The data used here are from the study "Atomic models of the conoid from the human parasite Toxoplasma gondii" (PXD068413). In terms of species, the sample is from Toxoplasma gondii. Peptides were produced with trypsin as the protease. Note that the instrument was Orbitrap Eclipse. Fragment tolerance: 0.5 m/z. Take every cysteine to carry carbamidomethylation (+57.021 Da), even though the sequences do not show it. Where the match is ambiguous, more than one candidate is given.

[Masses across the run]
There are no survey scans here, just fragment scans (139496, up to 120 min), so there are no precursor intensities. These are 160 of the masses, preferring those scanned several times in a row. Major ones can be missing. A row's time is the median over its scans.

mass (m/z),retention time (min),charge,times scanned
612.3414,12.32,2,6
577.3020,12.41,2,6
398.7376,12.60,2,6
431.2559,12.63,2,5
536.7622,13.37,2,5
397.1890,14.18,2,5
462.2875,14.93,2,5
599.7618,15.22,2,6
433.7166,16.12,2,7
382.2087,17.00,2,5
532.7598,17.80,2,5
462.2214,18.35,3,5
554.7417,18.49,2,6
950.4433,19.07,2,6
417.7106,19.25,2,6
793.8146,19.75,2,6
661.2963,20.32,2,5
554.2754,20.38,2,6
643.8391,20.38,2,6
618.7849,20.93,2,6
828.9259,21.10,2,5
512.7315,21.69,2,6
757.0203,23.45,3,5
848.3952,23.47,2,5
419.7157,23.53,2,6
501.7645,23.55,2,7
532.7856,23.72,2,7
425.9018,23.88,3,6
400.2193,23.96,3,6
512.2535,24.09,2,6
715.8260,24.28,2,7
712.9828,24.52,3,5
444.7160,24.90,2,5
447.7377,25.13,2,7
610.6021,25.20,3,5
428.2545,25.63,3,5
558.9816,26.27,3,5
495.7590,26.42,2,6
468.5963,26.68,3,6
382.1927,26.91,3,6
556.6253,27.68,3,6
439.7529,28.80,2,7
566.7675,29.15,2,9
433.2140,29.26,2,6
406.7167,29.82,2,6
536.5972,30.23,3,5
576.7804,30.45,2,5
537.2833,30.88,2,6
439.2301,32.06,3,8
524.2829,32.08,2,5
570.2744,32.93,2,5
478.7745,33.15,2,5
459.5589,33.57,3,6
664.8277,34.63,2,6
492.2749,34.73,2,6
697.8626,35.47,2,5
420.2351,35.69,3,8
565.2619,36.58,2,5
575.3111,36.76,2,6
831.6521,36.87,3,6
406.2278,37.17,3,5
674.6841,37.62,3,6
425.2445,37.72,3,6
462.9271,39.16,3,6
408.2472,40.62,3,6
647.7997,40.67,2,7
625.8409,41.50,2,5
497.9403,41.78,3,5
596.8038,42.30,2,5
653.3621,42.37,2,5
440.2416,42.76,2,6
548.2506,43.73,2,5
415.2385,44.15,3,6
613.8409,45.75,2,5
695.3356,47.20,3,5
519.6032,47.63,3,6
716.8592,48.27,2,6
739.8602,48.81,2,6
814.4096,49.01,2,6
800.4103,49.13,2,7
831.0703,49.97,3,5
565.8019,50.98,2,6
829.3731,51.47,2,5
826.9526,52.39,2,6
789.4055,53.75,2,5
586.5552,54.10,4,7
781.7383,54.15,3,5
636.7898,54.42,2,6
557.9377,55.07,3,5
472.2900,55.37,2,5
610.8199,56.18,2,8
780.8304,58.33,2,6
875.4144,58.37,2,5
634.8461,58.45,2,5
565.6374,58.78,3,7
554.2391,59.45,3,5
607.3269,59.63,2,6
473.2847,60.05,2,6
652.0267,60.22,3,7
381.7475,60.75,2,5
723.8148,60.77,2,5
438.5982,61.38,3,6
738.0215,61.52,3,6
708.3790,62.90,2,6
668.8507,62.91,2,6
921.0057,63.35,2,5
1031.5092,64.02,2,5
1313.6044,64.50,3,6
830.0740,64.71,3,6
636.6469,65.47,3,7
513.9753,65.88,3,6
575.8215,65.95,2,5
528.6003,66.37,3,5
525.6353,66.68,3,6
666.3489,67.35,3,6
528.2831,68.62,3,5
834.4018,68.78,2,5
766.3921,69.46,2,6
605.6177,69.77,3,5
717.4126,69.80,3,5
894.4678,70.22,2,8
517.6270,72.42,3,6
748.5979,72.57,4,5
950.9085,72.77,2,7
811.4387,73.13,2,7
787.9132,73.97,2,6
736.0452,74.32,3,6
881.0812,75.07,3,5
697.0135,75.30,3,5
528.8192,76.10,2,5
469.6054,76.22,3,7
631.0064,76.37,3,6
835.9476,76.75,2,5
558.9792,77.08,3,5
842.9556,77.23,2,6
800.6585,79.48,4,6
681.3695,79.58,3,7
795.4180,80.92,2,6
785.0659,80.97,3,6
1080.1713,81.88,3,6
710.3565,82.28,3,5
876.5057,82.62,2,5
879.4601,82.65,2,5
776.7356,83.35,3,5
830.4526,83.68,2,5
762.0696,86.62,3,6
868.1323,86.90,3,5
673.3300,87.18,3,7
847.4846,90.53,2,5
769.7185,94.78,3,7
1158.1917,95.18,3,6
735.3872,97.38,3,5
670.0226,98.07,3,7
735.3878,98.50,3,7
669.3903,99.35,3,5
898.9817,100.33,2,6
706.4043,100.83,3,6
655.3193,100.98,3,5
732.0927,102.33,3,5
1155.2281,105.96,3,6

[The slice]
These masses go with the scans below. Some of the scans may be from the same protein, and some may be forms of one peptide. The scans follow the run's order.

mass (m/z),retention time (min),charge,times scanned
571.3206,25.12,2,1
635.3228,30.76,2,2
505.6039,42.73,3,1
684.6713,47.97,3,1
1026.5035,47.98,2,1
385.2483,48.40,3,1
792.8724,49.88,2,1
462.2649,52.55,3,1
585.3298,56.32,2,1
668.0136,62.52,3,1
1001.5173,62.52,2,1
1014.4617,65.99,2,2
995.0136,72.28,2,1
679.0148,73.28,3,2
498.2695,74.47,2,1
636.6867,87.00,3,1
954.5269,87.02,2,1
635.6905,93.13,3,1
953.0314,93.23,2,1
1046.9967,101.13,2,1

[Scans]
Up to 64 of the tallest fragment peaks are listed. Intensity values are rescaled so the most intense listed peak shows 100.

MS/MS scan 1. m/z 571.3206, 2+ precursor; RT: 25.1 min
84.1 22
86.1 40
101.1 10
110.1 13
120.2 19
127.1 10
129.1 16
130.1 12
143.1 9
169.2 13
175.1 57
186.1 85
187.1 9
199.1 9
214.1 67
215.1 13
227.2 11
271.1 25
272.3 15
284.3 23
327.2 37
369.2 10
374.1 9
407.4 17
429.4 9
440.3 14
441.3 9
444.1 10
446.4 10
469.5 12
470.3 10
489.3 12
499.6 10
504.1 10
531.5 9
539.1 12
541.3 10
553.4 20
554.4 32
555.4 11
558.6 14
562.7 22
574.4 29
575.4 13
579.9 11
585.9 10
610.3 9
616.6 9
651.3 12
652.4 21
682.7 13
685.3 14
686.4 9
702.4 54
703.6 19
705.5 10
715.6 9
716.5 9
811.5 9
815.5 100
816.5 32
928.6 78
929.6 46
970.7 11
Fragment ions:
175.1 → y1 +R
446.4 → y4 +EAA
574.4 → y5 +Q
702.4 → y6 +Q
815.5 → y7 +L
928.6 → y8 +I
214.1 → b2 +NV
327.2 → b3 +I
440.3 → b4 +L
685.3 → y6-NH3
186.1 → a2
86.1 → L/I immonium
575.4 → y5 isotope
816.5 → y7 isotope
929.6 → y8 isotope
Best hit: NVILQQEAAR
Conf.: 99%
Source protein: Transmembrane protein (TGME49_226690, S8G627)

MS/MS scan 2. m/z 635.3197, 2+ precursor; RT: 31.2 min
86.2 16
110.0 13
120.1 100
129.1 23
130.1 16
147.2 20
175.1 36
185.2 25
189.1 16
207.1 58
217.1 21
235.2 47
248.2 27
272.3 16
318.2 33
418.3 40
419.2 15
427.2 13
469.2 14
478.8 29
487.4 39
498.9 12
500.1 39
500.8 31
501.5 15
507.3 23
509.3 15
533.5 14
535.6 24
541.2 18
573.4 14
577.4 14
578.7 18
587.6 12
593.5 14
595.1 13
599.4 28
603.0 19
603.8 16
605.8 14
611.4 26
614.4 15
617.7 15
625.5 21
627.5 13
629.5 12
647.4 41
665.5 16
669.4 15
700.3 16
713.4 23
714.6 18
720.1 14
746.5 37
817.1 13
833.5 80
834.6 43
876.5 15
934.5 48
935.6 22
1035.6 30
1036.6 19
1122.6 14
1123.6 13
Fragment ions:
147.2 → y1 +K
248.2 → y2 +T
418.3 → y4 +AV
533.5 → y5 +D
647.4 → y6 +N
746.5 → y7 +V
833.5 → y8 +S
934.5 → y9 +T
1035.6 → y10 +T
1122.6 → y11 +S
235.2 → b2 +FS
129.1 → y1-H2O
217.1 → b2-H2O
318.2 → b3-H2O
207.1 → a2
834.6 → y8 isotope
935.6 → y9 isotope
1036.6 → y10 isotope
Best hit: FSTTSVNDAVTK
Conf.: 99%
Source protein: Transmembrane protein (TGME49_226690, S8G627)

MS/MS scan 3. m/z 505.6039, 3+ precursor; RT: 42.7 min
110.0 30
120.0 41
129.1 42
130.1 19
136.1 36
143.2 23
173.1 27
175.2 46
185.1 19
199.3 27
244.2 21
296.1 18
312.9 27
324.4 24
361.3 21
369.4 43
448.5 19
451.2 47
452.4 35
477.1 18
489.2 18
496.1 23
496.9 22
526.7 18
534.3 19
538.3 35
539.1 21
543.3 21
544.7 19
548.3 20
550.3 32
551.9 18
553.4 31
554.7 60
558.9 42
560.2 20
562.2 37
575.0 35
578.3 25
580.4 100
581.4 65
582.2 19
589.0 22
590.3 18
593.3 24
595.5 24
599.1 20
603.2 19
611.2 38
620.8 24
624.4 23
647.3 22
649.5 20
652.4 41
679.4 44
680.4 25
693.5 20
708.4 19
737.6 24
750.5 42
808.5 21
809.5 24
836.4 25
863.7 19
Fragment ions:
175.2 → y1 +R
451.2 → y3 +YL
580.4 → y4 +E
679.4 → y5 +V
750.5 → y6 +A
863.7 → y7 +L
708.4 → y12 2+
652.4 → b6
836.4 → b8 +LA
143.2 → a2
110.0 → H immonium
136.1 → Y immonium
680.4 → y5 isotope
Best hit: VASHQELAVEYLR
Conf.: 99%
Source protein: Transmembrane protein (TGME49_226690, S8G627)

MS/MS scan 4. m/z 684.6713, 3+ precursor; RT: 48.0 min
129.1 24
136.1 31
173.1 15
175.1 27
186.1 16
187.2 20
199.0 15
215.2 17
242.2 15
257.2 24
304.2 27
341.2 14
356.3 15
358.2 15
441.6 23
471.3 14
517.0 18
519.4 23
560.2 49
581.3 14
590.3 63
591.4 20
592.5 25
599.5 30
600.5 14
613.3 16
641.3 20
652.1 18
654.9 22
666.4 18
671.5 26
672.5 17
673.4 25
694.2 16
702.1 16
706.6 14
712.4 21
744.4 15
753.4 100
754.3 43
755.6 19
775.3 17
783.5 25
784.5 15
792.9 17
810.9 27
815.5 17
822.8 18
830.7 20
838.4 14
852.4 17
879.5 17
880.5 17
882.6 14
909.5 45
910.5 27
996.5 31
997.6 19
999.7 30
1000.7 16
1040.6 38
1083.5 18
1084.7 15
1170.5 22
Fragment ions:
175.1 → y1 +R
304.2 → y2 +E
590.3 → y5 +GND
753.4 → y6 +Y
852.4 → y7 +V
909.5 → y8 +G
996.5 → y9 +S
1083.5 → y10 +S
1170.5 → y11 +S
242.2 → b2 +LQ
471.3 → b4 +QT
599.5 → b5 +Q
712.4 → b6 +L
783.5 → b7 +A
882.6 → b8 +V
136.1 → Y immonium
591.4 → y5 isotope
600.5 → b5 isotope
754.3 → y6 isotope
784.5 → b7 isotope
910.5 → y8 isotope
997.6 → y9 isotope
1084.7 → y10 isotope
Best hit: LQQTQLAVSSSGVYGNDER
Conf.: 99%
Source protein: Uncharacterized protein (TGRH88_061290, A0A7J6JWP8)

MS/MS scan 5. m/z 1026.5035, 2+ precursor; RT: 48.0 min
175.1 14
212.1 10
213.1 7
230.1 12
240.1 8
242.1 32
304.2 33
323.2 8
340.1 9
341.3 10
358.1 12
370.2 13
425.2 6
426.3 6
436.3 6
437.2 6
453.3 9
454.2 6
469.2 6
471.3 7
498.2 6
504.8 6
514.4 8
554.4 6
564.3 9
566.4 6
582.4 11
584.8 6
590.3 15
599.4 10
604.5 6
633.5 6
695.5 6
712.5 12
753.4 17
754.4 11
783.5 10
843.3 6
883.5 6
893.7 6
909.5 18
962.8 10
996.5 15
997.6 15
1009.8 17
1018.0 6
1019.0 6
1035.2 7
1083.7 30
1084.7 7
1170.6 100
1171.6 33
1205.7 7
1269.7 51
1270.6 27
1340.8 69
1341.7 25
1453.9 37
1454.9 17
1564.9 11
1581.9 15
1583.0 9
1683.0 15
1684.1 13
Same neutral mass as scan 4, at another charge and at about the same time. The peaks in common include scan 4's y1, y2, y5, y6, y8, y9, y10 and y11.
Fragment ions:
175.1 → y1 +R
304.2 → y2 +E
590.3 → y5 +GND
753.4 → y6 +Y
909.5 → y8 +GV
996.5 → y9 +S
1083.7 → y10 +S
1170.6 → y11 +S
1269.7 → y12 +V
1340.8 → y13 +A
1453.9 → y14 +L
1581.9 → y15 +Q
1683.0 → y16 +T
242.1 → b2 +LQ
370.2 → b3 +Q
471.3 → b4 +T
599.4 → b5 +Q
712.5 → b6 +L
783.5 → b7 +A
1564.9 → y15-NH3
453.3 → b4-H2O
582.4 → b5-NH3
695.5 → b6-NH3
1084.7 → y10 isotope
1171.6 → y11 isotope
1270.6 → y12 isotope
1341.7 → y13 isotope
1454.9 → y14 isotope
1583.0 → y15 isotope
1684.1 → y16 isotope
Best hit: LQQTQLAVSSSGVYGNDER
Conf.: 99%
Source protein: Uncharacterized protein (TGRH88_061290, A0A7J6JWP8)

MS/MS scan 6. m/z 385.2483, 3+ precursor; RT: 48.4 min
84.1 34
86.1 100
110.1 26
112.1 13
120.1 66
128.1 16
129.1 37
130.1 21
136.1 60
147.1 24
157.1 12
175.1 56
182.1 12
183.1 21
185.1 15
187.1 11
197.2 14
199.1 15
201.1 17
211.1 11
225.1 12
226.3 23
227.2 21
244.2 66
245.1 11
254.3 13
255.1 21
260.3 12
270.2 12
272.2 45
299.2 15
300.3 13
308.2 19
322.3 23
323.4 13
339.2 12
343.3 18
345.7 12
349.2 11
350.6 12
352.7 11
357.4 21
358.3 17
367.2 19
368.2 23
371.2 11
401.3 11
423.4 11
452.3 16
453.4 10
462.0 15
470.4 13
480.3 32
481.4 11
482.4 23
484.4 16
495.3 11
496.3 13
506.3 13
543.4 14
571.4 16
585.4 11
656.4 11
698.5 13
Fragment ions:
147.1 → y1 +K
244.2 → y2 +P
357.4 → y3 +L
371.2 → b3 +VDR
571.4 → b5 +VT
129.1 → y1-H2O
187.1 → a2
452.3 → b4-H2O or y4-H2O
86.1 → L/I immonium
Best hit: VDRVTLILPK
Conf.: 95%
Source protein: Uncharacterized protein (TGRH88_061290, A0A7J6JWP8)

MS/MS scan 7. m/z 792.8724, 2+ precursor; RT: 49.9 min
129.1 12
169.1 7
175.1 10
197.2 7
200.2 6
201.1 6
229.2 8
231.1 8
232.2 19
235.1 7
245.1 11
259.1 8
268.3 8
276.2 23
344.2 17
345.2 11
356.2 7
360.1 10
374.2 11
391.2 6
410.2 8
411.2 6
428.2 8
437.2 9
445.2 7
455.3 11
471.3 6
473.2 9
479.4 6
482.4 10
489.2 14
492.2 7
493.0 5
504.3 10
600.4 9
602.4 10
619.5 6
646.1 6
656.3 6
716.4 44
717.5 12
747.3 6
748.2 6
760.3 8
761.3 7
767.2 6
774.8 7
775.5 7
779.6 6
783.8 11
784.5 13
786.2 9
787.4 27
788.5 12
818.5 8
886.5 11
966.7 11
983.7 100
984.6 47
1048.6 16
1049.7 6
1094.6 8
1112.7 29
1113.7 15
Fragment ions:
175.1 → y1 +R
276.2 → y2 +T
391.2 → y3 +D
504.3 → y4 +I
619.5 → y5 +D
716.4 → y6 +P
787.4 → y7 +A
886.5 → y8 +V
983.7 → y9 +P
1112.7 → y10 +E
229.2 → b2 +ID
344.2 → b3 +D
473.2 → b4 +E
374.2 → y3-NH3
1094.6 → y10-H2O
455.3 → b4-H2O
445.2 → a4
602.4 → b5 or y5-NH3
966.7 → b9 or y9-NH3
783.8 → precursor-H2O 2+
717.5 → y6 isotope
788.5 → y7 isotope
984.6 → y9 isotope
1113.7 → y10 isotope
Best hit: IDDEEPVAPDIDTR
Conf.: 99%
Source protein: Transmembrane protein (TGME49_226690, S8G627)

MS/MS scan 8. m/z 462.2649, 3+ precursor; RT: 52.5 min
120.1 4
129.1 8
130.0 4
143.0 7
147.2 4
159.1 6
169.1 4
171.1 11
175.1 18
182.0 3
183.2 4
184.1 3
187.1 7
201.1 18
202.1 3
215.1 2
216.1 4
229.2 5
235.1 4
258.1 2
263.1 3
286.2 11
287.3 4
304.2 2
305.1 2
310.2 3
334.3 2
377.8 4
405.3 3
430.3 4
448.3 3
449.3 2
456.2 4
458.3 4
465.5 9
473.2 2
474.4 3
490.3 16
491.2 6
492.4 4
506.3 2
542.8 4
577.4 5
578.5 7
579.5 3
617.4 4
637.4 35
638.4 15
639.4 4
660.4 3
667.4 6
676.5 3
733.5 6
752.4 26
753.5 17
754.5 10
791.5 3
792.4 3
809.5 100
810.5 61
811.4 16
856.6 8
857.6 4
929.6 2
Fragment ions: -
Best hit: unassigned

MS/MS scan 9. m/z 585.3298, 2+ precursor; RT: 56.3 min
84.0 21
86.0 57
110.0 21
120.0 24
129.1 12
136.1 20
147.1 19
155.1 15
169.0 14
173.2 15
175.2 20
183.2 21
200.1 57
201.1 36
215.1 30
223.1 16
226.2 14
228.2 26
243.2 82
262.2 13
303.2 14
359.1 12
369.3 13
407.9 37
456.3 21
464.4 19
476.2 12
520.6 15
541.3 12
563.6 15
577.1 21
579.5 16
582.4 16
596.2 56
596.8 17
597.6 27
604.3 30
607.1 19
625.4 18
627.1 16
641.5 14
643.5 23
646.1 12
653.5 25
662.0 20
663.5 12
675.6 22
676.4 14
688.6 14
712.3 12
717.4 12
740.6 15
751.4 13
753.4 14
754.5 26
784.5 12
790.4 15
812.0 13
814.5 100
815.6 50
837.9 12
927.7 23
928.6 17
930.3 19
Fragment ions:
175.2 → y1 +R
303.2 → y2 +Q
604.3 → y5 +TAE
717.4 → y6 +L
814.5 → y7 +P
407.9 → y7 2+
927.7 → y8 +L
464.4 → y8 2+
243.2 → b2 +LE
215.1 → a2
815.6 → y7 isotope
928.6 → y8 isotope
Best hit: LELPLTAEQR
Conf.: 99%
Source protein: Transmembrane protein (TGME49_226690, S8G627)

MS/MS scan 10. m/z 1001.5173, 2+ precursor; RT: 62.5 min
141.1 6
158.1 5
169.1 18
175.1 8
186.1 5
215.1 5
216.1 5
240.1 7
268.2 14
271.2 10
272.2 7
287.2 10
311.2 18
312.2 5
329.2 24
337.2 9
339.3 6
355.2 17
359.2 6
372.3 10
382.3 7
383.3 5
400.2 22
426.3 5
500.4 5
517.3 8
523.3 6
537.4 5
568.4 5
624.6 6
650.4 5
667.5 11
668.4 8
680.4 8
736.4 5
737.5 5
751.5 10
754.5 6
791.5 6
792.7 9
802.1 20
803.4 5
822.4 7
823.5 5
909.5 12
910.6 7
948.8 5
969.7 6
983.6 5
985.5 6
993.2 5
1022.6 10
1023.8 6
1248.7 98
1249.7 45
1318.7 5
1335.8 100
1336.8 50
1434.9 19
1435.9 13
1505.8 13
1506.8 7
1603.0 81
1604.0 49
Fragment ions:
175.1 → y1 +R
359.2 → y3 +SP
517.3 → y5 +SA
680.4 → y6 +Y
751.5 → y7 +A
822.4 → y8 +A
909.5 → y9 +S
1022.6 → y10 +L
1248.7 → y12 +PE
1335.8 → y13 +S
1434.9 → y14 +V
1505.8 → y15 +A
1603.0 → y16 +P
802.1 → y16 2+
215.1 → b2 +LT
329.2 → b3 +N
400.2 → b4 +A
568.4 → b6 +PA
667.5 → b7 +V
754.5 → b8 +S
158.1 → y1-NH3
500.4 → y5-NH3
1318.7 → y13-NH3
311.2 → b3-H2O
382.3 → b4-H2O
650.4 → b7-NH3
736.4 → b8-H2O
737.5 → b8-NH3
372.3 → a4
910.6 → y9 isotope
1023.8 → y10 isotope
1249.7 → y12 isotope
1336.8 → y13 isotope
1435.9 → y14 isotope
1506.8 → y15 isotope
1604.0 → y16 isotope
Best hit: LTNAPAVSPELSAAYSASPR
Conf.: 99%
Source protein: Uncharacterized protein (TGRH88_061290, A0A7J6JWP8)

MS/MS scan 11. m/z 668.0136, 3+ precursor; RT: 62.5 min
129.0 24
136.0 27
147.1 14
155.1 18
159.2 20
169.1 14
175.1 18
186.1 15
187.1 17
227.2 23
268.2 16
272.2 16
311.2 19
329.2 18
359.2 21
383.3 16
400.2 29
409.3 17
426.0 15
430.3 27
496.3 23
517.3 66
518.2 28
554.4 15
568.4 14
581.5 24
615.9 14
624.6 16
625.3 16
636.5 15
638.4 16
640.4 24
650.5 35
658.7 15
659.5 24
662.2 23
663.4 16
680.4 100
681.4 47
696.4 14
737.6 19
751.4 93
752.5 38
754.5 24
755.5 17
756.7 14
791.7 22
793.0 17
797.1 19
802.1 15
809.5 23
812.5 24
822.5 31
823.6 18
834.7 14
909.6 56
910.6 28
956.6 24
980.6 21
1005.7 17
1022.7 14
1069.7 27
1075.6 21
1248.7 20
The same neutral mass as scan 10, in a different charge state and at about the same time. Shared peaks include that scan's y5, y6, y7, y8, y9, y10, y12 and y16 2+.
Fragment ions:
175.1 → y1 +R
272.2 → y2 +P
359.2 → y3 +S
430.3 → y4 +A
517.3 → y5 +S
680.4 → y6 +Y
751.4 → y7 +A
822.5 → y8 +A
909.6 → y9 +S
1022.7 → y10 +L
1248.7 → y12 +PE
802.1 → y16 2+
329.2 → b3 +LTN
400.2 → b4 +A
568.4 → b6 +PA
754.5 → b8 +VS
980.6 → b10 +PE
615.9 → y12-H2O 2+
659.5 → y13-H2O 2+
311.2 → b3-H2O
383.3 → b4-NH3
1075.6 → b11-H2O
187.1 → a2
136.0 → Y immonium
518.2 → y5 isotope
681.4 → y6 isotope
752.5 → y7 isotope
823.6 → y8 isotope
910.6 → y9 isotope
Best hit: LTNAPAVSPELSAAYSASPR
Conf.: 99%
Source protein: Uncharacterized protein (TGRH88_061290, A0A7J6JWP8)

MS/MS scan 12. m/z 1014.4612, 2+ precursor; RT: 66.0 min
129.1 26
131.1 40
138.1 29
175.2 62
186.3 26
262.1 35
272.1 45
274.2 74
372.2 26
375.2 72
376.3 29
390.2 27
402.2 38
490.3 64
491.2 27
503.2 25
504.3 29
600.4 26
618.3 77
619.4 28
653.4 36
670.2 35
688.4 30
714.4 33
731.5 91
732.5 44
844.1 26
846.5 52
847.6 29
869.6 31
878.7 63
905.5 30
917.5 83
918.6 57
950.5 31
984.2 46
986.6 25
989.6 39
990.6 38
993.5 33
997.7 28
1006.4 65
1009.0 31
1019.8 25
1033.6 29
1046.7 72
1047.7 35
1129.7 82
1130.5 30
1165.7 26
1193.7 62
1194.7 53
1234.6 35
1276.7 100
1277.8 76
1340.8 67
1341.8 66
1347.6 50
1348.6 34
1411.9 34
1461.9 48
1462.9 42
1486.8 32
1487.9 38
Fragment ions:
175.2 → y1 +R
262.1 → y2 +S
375.2 → y3 +I
490.3 → y4 +D
618.3 → y5 +Q
731.5 → y6 +L
846.5 → y7 +D
917.5 → y8 +A
1046.7 → y9 +E
1193.7 → y10 +M[+15.9949]
1340.8 → y11 +F
1411.9 → y12 +A
274.2 → b2 +LC
402.2 → b3 +Q
503.2 → b4 +T
688.4 → b6 +NA
600.4 → y5-H2O or b5-NH3
491.2 → y4 isotope
619.4 → y5 isotope
732.5 → y6 isotope
847.6 → y7 isotope
918.6 → y8 isotope
1047.7 → y9 isotope
1194.7 → y10 isotope
1341.8 → y11 isotope
Best hit: LCQTNAFM[+15.9949]EADLQDISR
Conf.: 99%
Source protein: Uncharacterized protein (TGRH88_061290, A0A7J6JWP8)

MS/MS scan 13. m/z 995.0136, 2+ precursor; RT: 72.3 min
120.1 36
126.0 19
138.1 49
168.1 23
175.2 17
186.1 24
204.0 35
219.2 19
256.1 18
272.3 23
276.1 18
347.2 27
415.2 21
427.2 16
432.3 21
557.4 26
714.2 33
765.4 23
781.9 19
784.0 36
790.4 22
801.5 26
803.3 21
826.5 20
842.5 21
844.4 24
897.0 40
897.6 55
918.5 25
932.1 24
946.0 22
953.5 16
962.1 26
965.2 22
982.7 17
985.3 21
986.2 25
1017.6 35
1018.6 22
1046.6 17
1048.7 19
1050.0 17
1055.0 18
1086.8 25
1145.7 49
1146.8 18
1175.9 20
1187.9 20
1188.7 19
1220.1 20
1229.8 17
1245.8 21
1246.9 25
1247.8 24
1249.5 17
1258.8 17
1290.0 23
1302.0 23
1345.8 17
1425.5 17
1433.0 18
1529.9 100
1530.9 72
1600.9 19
Fragment ions:
175.2 → y1 +R
790.4 → y6
918.5 → y7 +Q
1017.6 → y8 +V
1145.7 → y9 +Q
1258.8 → y10 +I
1345.8 → y11 +S
1529.9 → y13 +PS
765.4 → y13 2+
1600.9 → y14 +A
557.4 → b6
844.4 → b9 +SSI
826.5 → b9-H2O
432.3 → a5
986.2 → precursor-H2O 2+
120.1 → F immonium
1018.6 → y8 isotope
1146.8 → y9 isotope
1530.9 → y13 isotope
Best hit: LFGAAPSSIQVQNCELVR
Conf.: 99%
Source protein: Transmembrane protein (TGME49_226690, S8G627)

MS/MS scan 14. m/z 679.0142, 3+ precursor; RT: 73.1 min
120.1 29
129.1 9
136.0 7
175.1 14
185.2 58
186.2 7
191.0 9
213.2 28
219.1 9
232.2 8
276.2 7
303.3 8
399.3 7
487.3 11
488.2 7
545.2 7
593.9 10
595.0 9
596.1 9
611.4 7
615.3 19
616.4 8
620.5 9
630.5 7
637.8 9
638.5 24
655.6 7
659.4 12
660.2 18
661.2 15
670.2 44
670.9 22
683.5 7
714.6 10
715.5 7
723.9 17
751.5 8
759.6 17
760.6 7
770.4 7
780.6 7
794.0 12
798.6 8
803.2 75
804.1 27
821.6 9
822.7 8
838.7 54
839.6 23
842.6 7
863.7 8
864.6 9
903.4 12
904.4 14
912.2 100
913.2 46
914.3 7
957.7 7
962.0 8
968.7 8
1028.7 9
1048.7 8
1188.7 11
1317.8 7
Fragment ions:
175.1 → y1 +R
232.2 → y2 +G
487.3 → y5 +AAL
615.3 → y6 +Q
714.6 → y7 +V
842.6 → y8 +K
957.7 → y9 +D
1028.7 → y10 +A
1188.7 → y11 +C
1317.8 → y12 +E
659.4 → y12 2+
723.9 → y13 2+ +E
759.6 → y14 2+ +A
803.2 → y15 2+ +S
838.7 → y16 2+ +A
912.2 → y17 2+ +F
213.2 → b2 +LV
399.3 → y4-NH3
794.0 → y15-H2O 2+
185.2 → a2
903.4 → y17-NH3 2+ or y17-H2O 2+
120.1 → F immonium
616.4 → y6 isotope
Best hit: LVFASAEECADKVQAALGR
Conf.: 99%
Source protein: Uncharacterized protein (TGRH88_061290, A0A7J6JWP8)

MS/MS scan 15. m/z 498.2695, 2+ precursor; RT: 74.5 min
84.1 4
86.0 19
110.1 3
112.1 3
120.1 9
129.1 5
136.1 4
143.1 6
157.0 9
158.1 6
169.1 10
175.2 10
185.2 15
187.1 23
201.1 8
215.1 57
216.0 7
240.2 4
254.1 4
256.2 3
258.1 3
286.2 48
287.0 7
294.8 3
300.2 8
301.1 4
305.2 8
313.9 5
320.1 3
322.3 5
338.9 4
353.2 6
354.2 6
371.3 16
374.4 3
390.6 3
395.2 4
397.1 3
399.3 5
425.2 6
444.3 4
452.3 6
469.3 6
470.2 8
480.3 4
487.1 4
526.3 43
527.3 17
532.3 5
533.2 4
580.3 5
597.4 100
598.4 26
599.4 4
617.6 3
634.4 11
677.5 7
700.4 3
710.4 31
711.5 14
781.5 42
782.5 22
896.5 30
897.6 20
Fragment ions:
175.2 → y1 +R
322.3 → y2 +F
469.3 → y3 +F
526.3 → y4 +G
597.4 → y5 +A
710.4 → y6 +L
781.5 → y7 +A
896.5 → y8 +D
215.1 → b2 +VD
286.2 → b3 +A
399.3 → b4 +L
470.2 → b5 +A
157.0 → y1-H2O
305.2 → y2-NH3
580.3 → y5-NH3
187.1 → a2
258.1 → a3
371.3 → a4
86.0 → L/I immonium
120.1 → F immonium
598.4 → y5 isotope
711.5 → y6 isotope
782.5 → y7 isotope
897.6 → y8 isotope
Best hit: VDALAGFFR
Conf.: 99%
Source protein: Uncharacterized protein (TGRH88_061290, A0A7J6JWP8)

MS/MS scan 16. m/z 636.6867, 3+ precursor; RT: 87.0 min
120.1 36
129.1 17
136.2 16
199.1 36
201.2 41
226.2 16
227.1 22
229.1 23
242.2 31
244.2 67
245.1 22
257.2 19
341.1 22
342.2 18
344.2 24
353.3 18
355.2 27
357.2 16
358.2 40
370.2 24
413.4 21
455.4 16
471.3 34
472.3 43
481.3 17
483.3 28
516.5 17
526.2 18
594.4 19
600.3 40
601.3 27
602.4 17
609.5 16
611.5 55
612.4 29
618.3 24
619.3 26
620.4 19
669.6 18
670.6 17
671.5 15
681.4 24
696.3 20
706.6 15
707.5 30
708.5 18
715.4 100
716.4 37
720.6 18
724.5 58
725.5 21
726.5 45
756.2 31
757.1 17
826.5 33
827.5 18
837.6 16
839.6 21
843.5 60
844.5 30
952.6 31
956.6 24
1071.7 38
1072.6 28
Fragment ions:
244.2 → y2 +PK
358.2 → y3 +N
471.3 → y4 +L
600.3 → y5 +E
715.4 → y6 +D
843.5 → y7 +Q
956.6 → y8 +L
1071.7 → y9 +D
355.2 → b3 +LLQ
483.3 → b4 +Q
611.5 → b5 +Q
724.5 → b6 +L
837.6 → b7 +L
952.6 → b8 +D
226.2 → y2-H2O
826.5 → y7-NH3
594.4 → b5-NH3
199.1 → a2
455.4 → a4
227.1 → b2 or y2-NH3
612.4 → b5 isotope
716.4 → y6 isotope
725.5 → b6 isotope
827.5 → y7-NH3 isotope
844.5 → y7 isotope
1072.6 → y9 isotope
Best hit: LLQQQLLDLQDELNPK
Conf.: 99%
Source protein: Uncharacterized protein (TGRH88_061290, A0A7J6JWP8)

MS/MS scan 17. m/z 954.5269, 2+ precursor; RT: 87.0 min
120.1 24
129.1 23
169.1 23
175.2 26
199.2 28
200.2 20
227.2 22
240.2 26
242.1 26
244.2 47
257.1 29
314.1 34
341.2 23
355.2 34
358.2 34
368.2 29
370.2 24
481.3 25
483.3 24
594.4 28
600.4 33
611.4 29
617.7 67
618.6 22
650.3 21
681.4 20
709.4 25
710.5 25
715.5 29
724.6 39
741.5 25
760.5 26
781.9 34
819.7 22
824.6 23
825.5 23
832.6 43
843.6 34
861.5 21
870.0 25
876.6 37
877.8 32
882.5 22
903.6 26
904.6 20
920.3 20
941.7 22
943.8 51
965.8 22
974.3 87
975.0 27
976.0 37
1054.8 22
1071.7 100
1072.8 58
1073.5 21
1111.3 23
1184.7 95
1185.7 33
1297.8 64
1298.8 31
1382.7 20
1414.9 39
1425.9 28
The same neutral mass as scan 16, at another charge and at about the same time. The peaks in common include that scan's b5, b6, y2, y3, y5, y6, y7 and y9.
Fragment ions:
244.2 → y2 +PK
358.2 → y3 +N
600.4 → y5 +EL
715.5 → y6 +D
843.6 → y7 +Q
1071.7 → y9 +DL
1184.7 → y10 +L
1297.8 → y11 +L
1425.9 → y12 +Q
355.2 → b3 +LLQ
483.3 → b4 +Q
611.4 → b5 +Q
724.6 → b6 +L
341.2 → y3-NH3
825.5 → y7-H2O
594.4 → b5-NH3
819.7 → b7-H2O
199.2 → a2
227.2 → b2 or y2-NH3
1072.8 → y9 isotope
1185.7 → y10 isotope
1298.8 → y11 isotope
Best hit: LLQQQLLDLQDELNPK
Conf.: 99%
Source protein: Uncharacterized protein (TGRH88_061290, A0A7J6JWP8)

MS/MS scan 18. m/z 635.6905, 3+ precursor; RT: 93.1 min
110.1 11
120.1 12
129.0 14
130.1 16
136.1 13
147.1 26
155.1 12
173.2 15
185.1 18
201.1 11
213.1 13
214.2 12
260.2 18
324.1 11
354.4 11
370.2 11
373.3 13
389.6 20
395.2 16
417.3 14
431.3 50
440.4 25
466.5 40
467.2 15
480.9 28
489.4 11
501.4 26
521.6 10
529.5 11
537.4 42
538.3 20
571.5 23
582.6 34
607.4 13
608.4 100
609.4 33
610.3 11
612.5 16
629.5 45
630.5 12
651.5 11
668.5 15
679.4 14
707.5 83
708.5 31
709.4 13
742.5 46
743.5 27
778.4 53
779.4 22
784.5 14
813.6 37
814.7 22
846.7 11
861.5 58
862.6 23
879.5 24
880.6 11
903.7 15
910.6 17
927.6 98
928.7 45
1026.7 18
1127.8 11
Fragment ions:
147.1 → y1 +K
260.2 → y2 +L
373.3 → y3 +L
501.4 → y4 +Q
629.5 → y5 +Q
742.5 → y6 +L
813.6 → y7 +A
927.6 → y8 +N
1026.7 → y9 +V
1127.8 → y10 +T
324.1 → b3 +DAH
395.2 → b4 +A
537.4 → b6 +AA
608.4 → b7 +A
707.5 → b8 +V
354.4 → b8 2+
778.4 → b9 +A
879.5 → b10 +T
440.4 → b10 2+
582.6 → b13 2+ +VNA
612.5 → y5-NH3
910.6 → y8-NH3
861.5 → b10-H2O
431.3 → b10-H2O 2+
480.9 → b11-H2O 2+
679.4 → a8
110.1 → H immonium
538.3 → b6 isotope
609.4 → b7 isotope
630.5 → y5 isotope
708.5 → b8 isotope
743.5 → y6 isotope
779.4 → b9 isotope
814.7 → y7 isotope
862.6 → b10-H2O isotope
880.6 → b10 isotope
928.7 → y8 isotope
Best hit: DAHAAAAVATVNALQQLLK
Conf.: 99%
Source protein: Uncharacterized protein (TGRH88_061290, A0A7J6JWP8)

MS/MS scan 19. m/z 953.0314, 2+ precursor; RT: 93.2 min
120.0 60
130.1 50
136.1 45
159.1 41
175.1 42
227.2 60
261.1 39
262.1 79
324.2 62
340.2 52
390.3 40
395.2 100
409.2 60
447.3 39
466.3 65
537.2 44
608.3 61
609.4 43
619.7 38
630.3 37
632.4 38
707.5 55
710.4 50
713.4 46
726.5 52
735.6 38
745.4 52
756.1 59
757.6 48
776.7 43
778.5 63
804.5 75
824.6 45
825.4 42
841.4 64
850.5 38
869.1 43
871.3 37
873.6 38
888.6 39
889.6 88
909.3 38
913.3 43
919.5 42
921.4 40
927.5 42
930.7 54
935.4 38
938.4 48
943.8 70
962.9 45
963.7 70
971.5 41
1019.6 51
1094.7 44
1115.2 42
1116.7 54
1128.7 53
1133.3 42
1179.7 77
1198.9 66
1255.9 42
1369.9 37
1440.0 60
The same neutral mass as scan 18, in a different charge state and at about the same time. Recurring here: that scan's b3, b4, b6, b7, b8, b9 and y8.
Fragment ions:
927.5 → y8
1198.9 → y11 +ATV
1440.0 → y14 +AAV
756.1 → y15 2+ +A
324.2 → b3 +DAH
395.2 → b4 +A
466.3 → b5 +A
537.2 → b6 +A
608.3 → b7 +A
707.5 → b8 +V
778.5 → b9 +A
159.1 → a2
Best hit: DAHAAAAVATVNALQQLLK
Conf.: 90%
Source protein: Uncharacterized protein (TGRH88_061290, A0A7J6JWP8)

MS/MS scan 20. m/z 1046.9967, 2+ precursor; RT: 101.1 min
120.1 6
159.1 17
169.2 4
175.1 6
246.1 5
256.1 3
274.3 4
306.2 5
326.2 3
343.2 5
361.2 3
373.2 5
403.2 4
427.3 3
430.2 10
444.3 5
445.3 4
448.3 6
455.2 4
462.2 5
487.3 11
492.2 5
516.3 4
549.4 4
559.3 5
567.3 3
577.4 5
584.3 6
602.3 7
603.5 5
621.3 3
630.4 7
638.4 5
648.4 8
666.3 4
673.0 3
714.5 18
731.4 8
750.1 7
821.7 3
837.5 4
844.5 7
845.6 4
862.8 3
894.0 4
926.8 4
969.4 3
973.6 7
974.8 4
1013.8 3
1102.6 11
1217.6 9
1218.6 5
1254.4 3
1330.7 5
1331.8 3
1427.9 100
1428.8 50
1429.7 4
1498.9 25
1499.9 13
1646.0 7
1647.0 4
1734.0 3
Fragment ions:
246.1 → y2 +AR
487.3 → y4 +LQ
602.3 → y5 +D
731.4 → y6 +E
844.5 → y7 +L
1102.6 → y9 +EE
1217.6 → y10 +D
1330.7 → y11 +L
1427.9 → y12 +P
1498.9 → y13 +A
750.1 → y13 2+
1646.0 → y14 +F
361.2 → b3 +SSW
448.3 → b4 +S
666.3 → b6 +FA
584.3 → y5-H2O
343.2 → b3-H2O
430.2 → b4-H2O
577.4 → b5-H2O
648.4 → b6-H2O
567.3 → a5
638.4 → a6
714.5 → y12 2+ or y6-NH3
120.1 → F immonium
159.1 → W immonium
845.6 → y7 isotope
1218.6 → y10 isotope
1331.8 → y11 isotope
1428.8 → y12 isotope
1499.9 → y13 isotope
1647.0 → y14 isotope
Best hit: SSWSFAPLDEELEDLQAR
Conf.: 98%
Source protein: Uncharacterized protein (TGRH88_061290, A0A7J6JWP8)

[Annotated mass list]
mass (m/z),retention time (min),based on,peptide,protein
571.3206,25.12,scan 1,NVILQQEAAR,Transmembrane protein (S8G627)
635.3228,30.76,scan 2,FSTTSVNDAVTK,Transmembrane protein (S8G627)
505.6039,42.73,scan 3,VASHQELAVEYLR,Transmembrane protein (S8G627)
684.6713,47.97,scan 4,LQQTQLAVSSSGVYGNDER,Uncharacterized protein (A0A7J6JWP8)
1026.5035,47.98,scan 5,LQQTQLAVSSSGVYGNDER,Uncharacterized protein (A0A7J6JWP8)
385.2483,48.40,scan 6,VDRVTLILPK,Uncharacterized protein (A0A7J6JWP8)
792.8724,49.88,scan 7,IDDEEPVAPDIDTR,Transmembrane protein (S8G627)
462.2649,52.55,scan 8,not assigned,-
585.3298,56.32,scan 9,LELPLTAEQR,Transmembrane protein (S8G627)
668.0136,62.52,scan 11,LTNAPAVSPELSAAYSASPR,Uncharacterized protein (A0A7J6JWP8)
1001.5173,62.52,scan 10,LTNAPAVSPELSAAYSASPR,Uncharacterized protein (A0A7J6JWP8)
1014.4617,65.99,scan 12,LCQTNAFM[+15.9949]EADLQDISR,Uncharacterized protein (A0A7J6JWP8)
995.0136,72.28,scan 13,LFGAAPSSIQVQNCELVR,Transmembrane protein (S8G627)
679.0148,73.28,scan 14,LVFASAEECADKVQAALGR,Uncharacterized protein (A0A7J6JWP8)
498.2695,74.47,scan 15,VDALAGFFR,Uncharacterized protein (A0A7J6JWP8)
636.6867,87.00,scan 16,LLQQQLLDLQDELNPK,Uncharacterized protein (A0A7J6JWP8)
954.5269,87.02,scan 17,LLQQQLLDLQDELNPK,Uncharacterized protein (A0A7J6JWP8)
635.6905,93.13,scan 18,DAHAAAAVATVNALQQLLK,Uncharacterized protein (A0A7J6JWP8)
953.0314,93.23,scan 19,DAHAAAAVATVNALQQLLK,Uncharacterized protein (A0A7J6JWP8)
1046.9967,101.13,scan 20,SSWSFAPLDEELEDLQAR,Uncharacterized protein (A0A7J6JWP8)

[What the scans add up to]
- Scans 1, 2, 3, 7, 9 and 13: 6 peptides of Transmembrane protein (TGME49_226690, S8G627). These scans cover residues 179-188, 385-409, 689-706, 768-777 and 947-960 of its 1011 residues.
- Scans 4, 5, 6, 10, 11, 12, 14, 15, 16, 17, 18, 19 and 20: 9 peptides of Uncharacterized protein (TGRH88_061290, A0A7J6JWP8). These scans cover residues 2086-2102, 2161-2176, 2309-2326, 2334-2352, 2430-2457, 2594-2622 and 2633-2652 of its 2660 residues.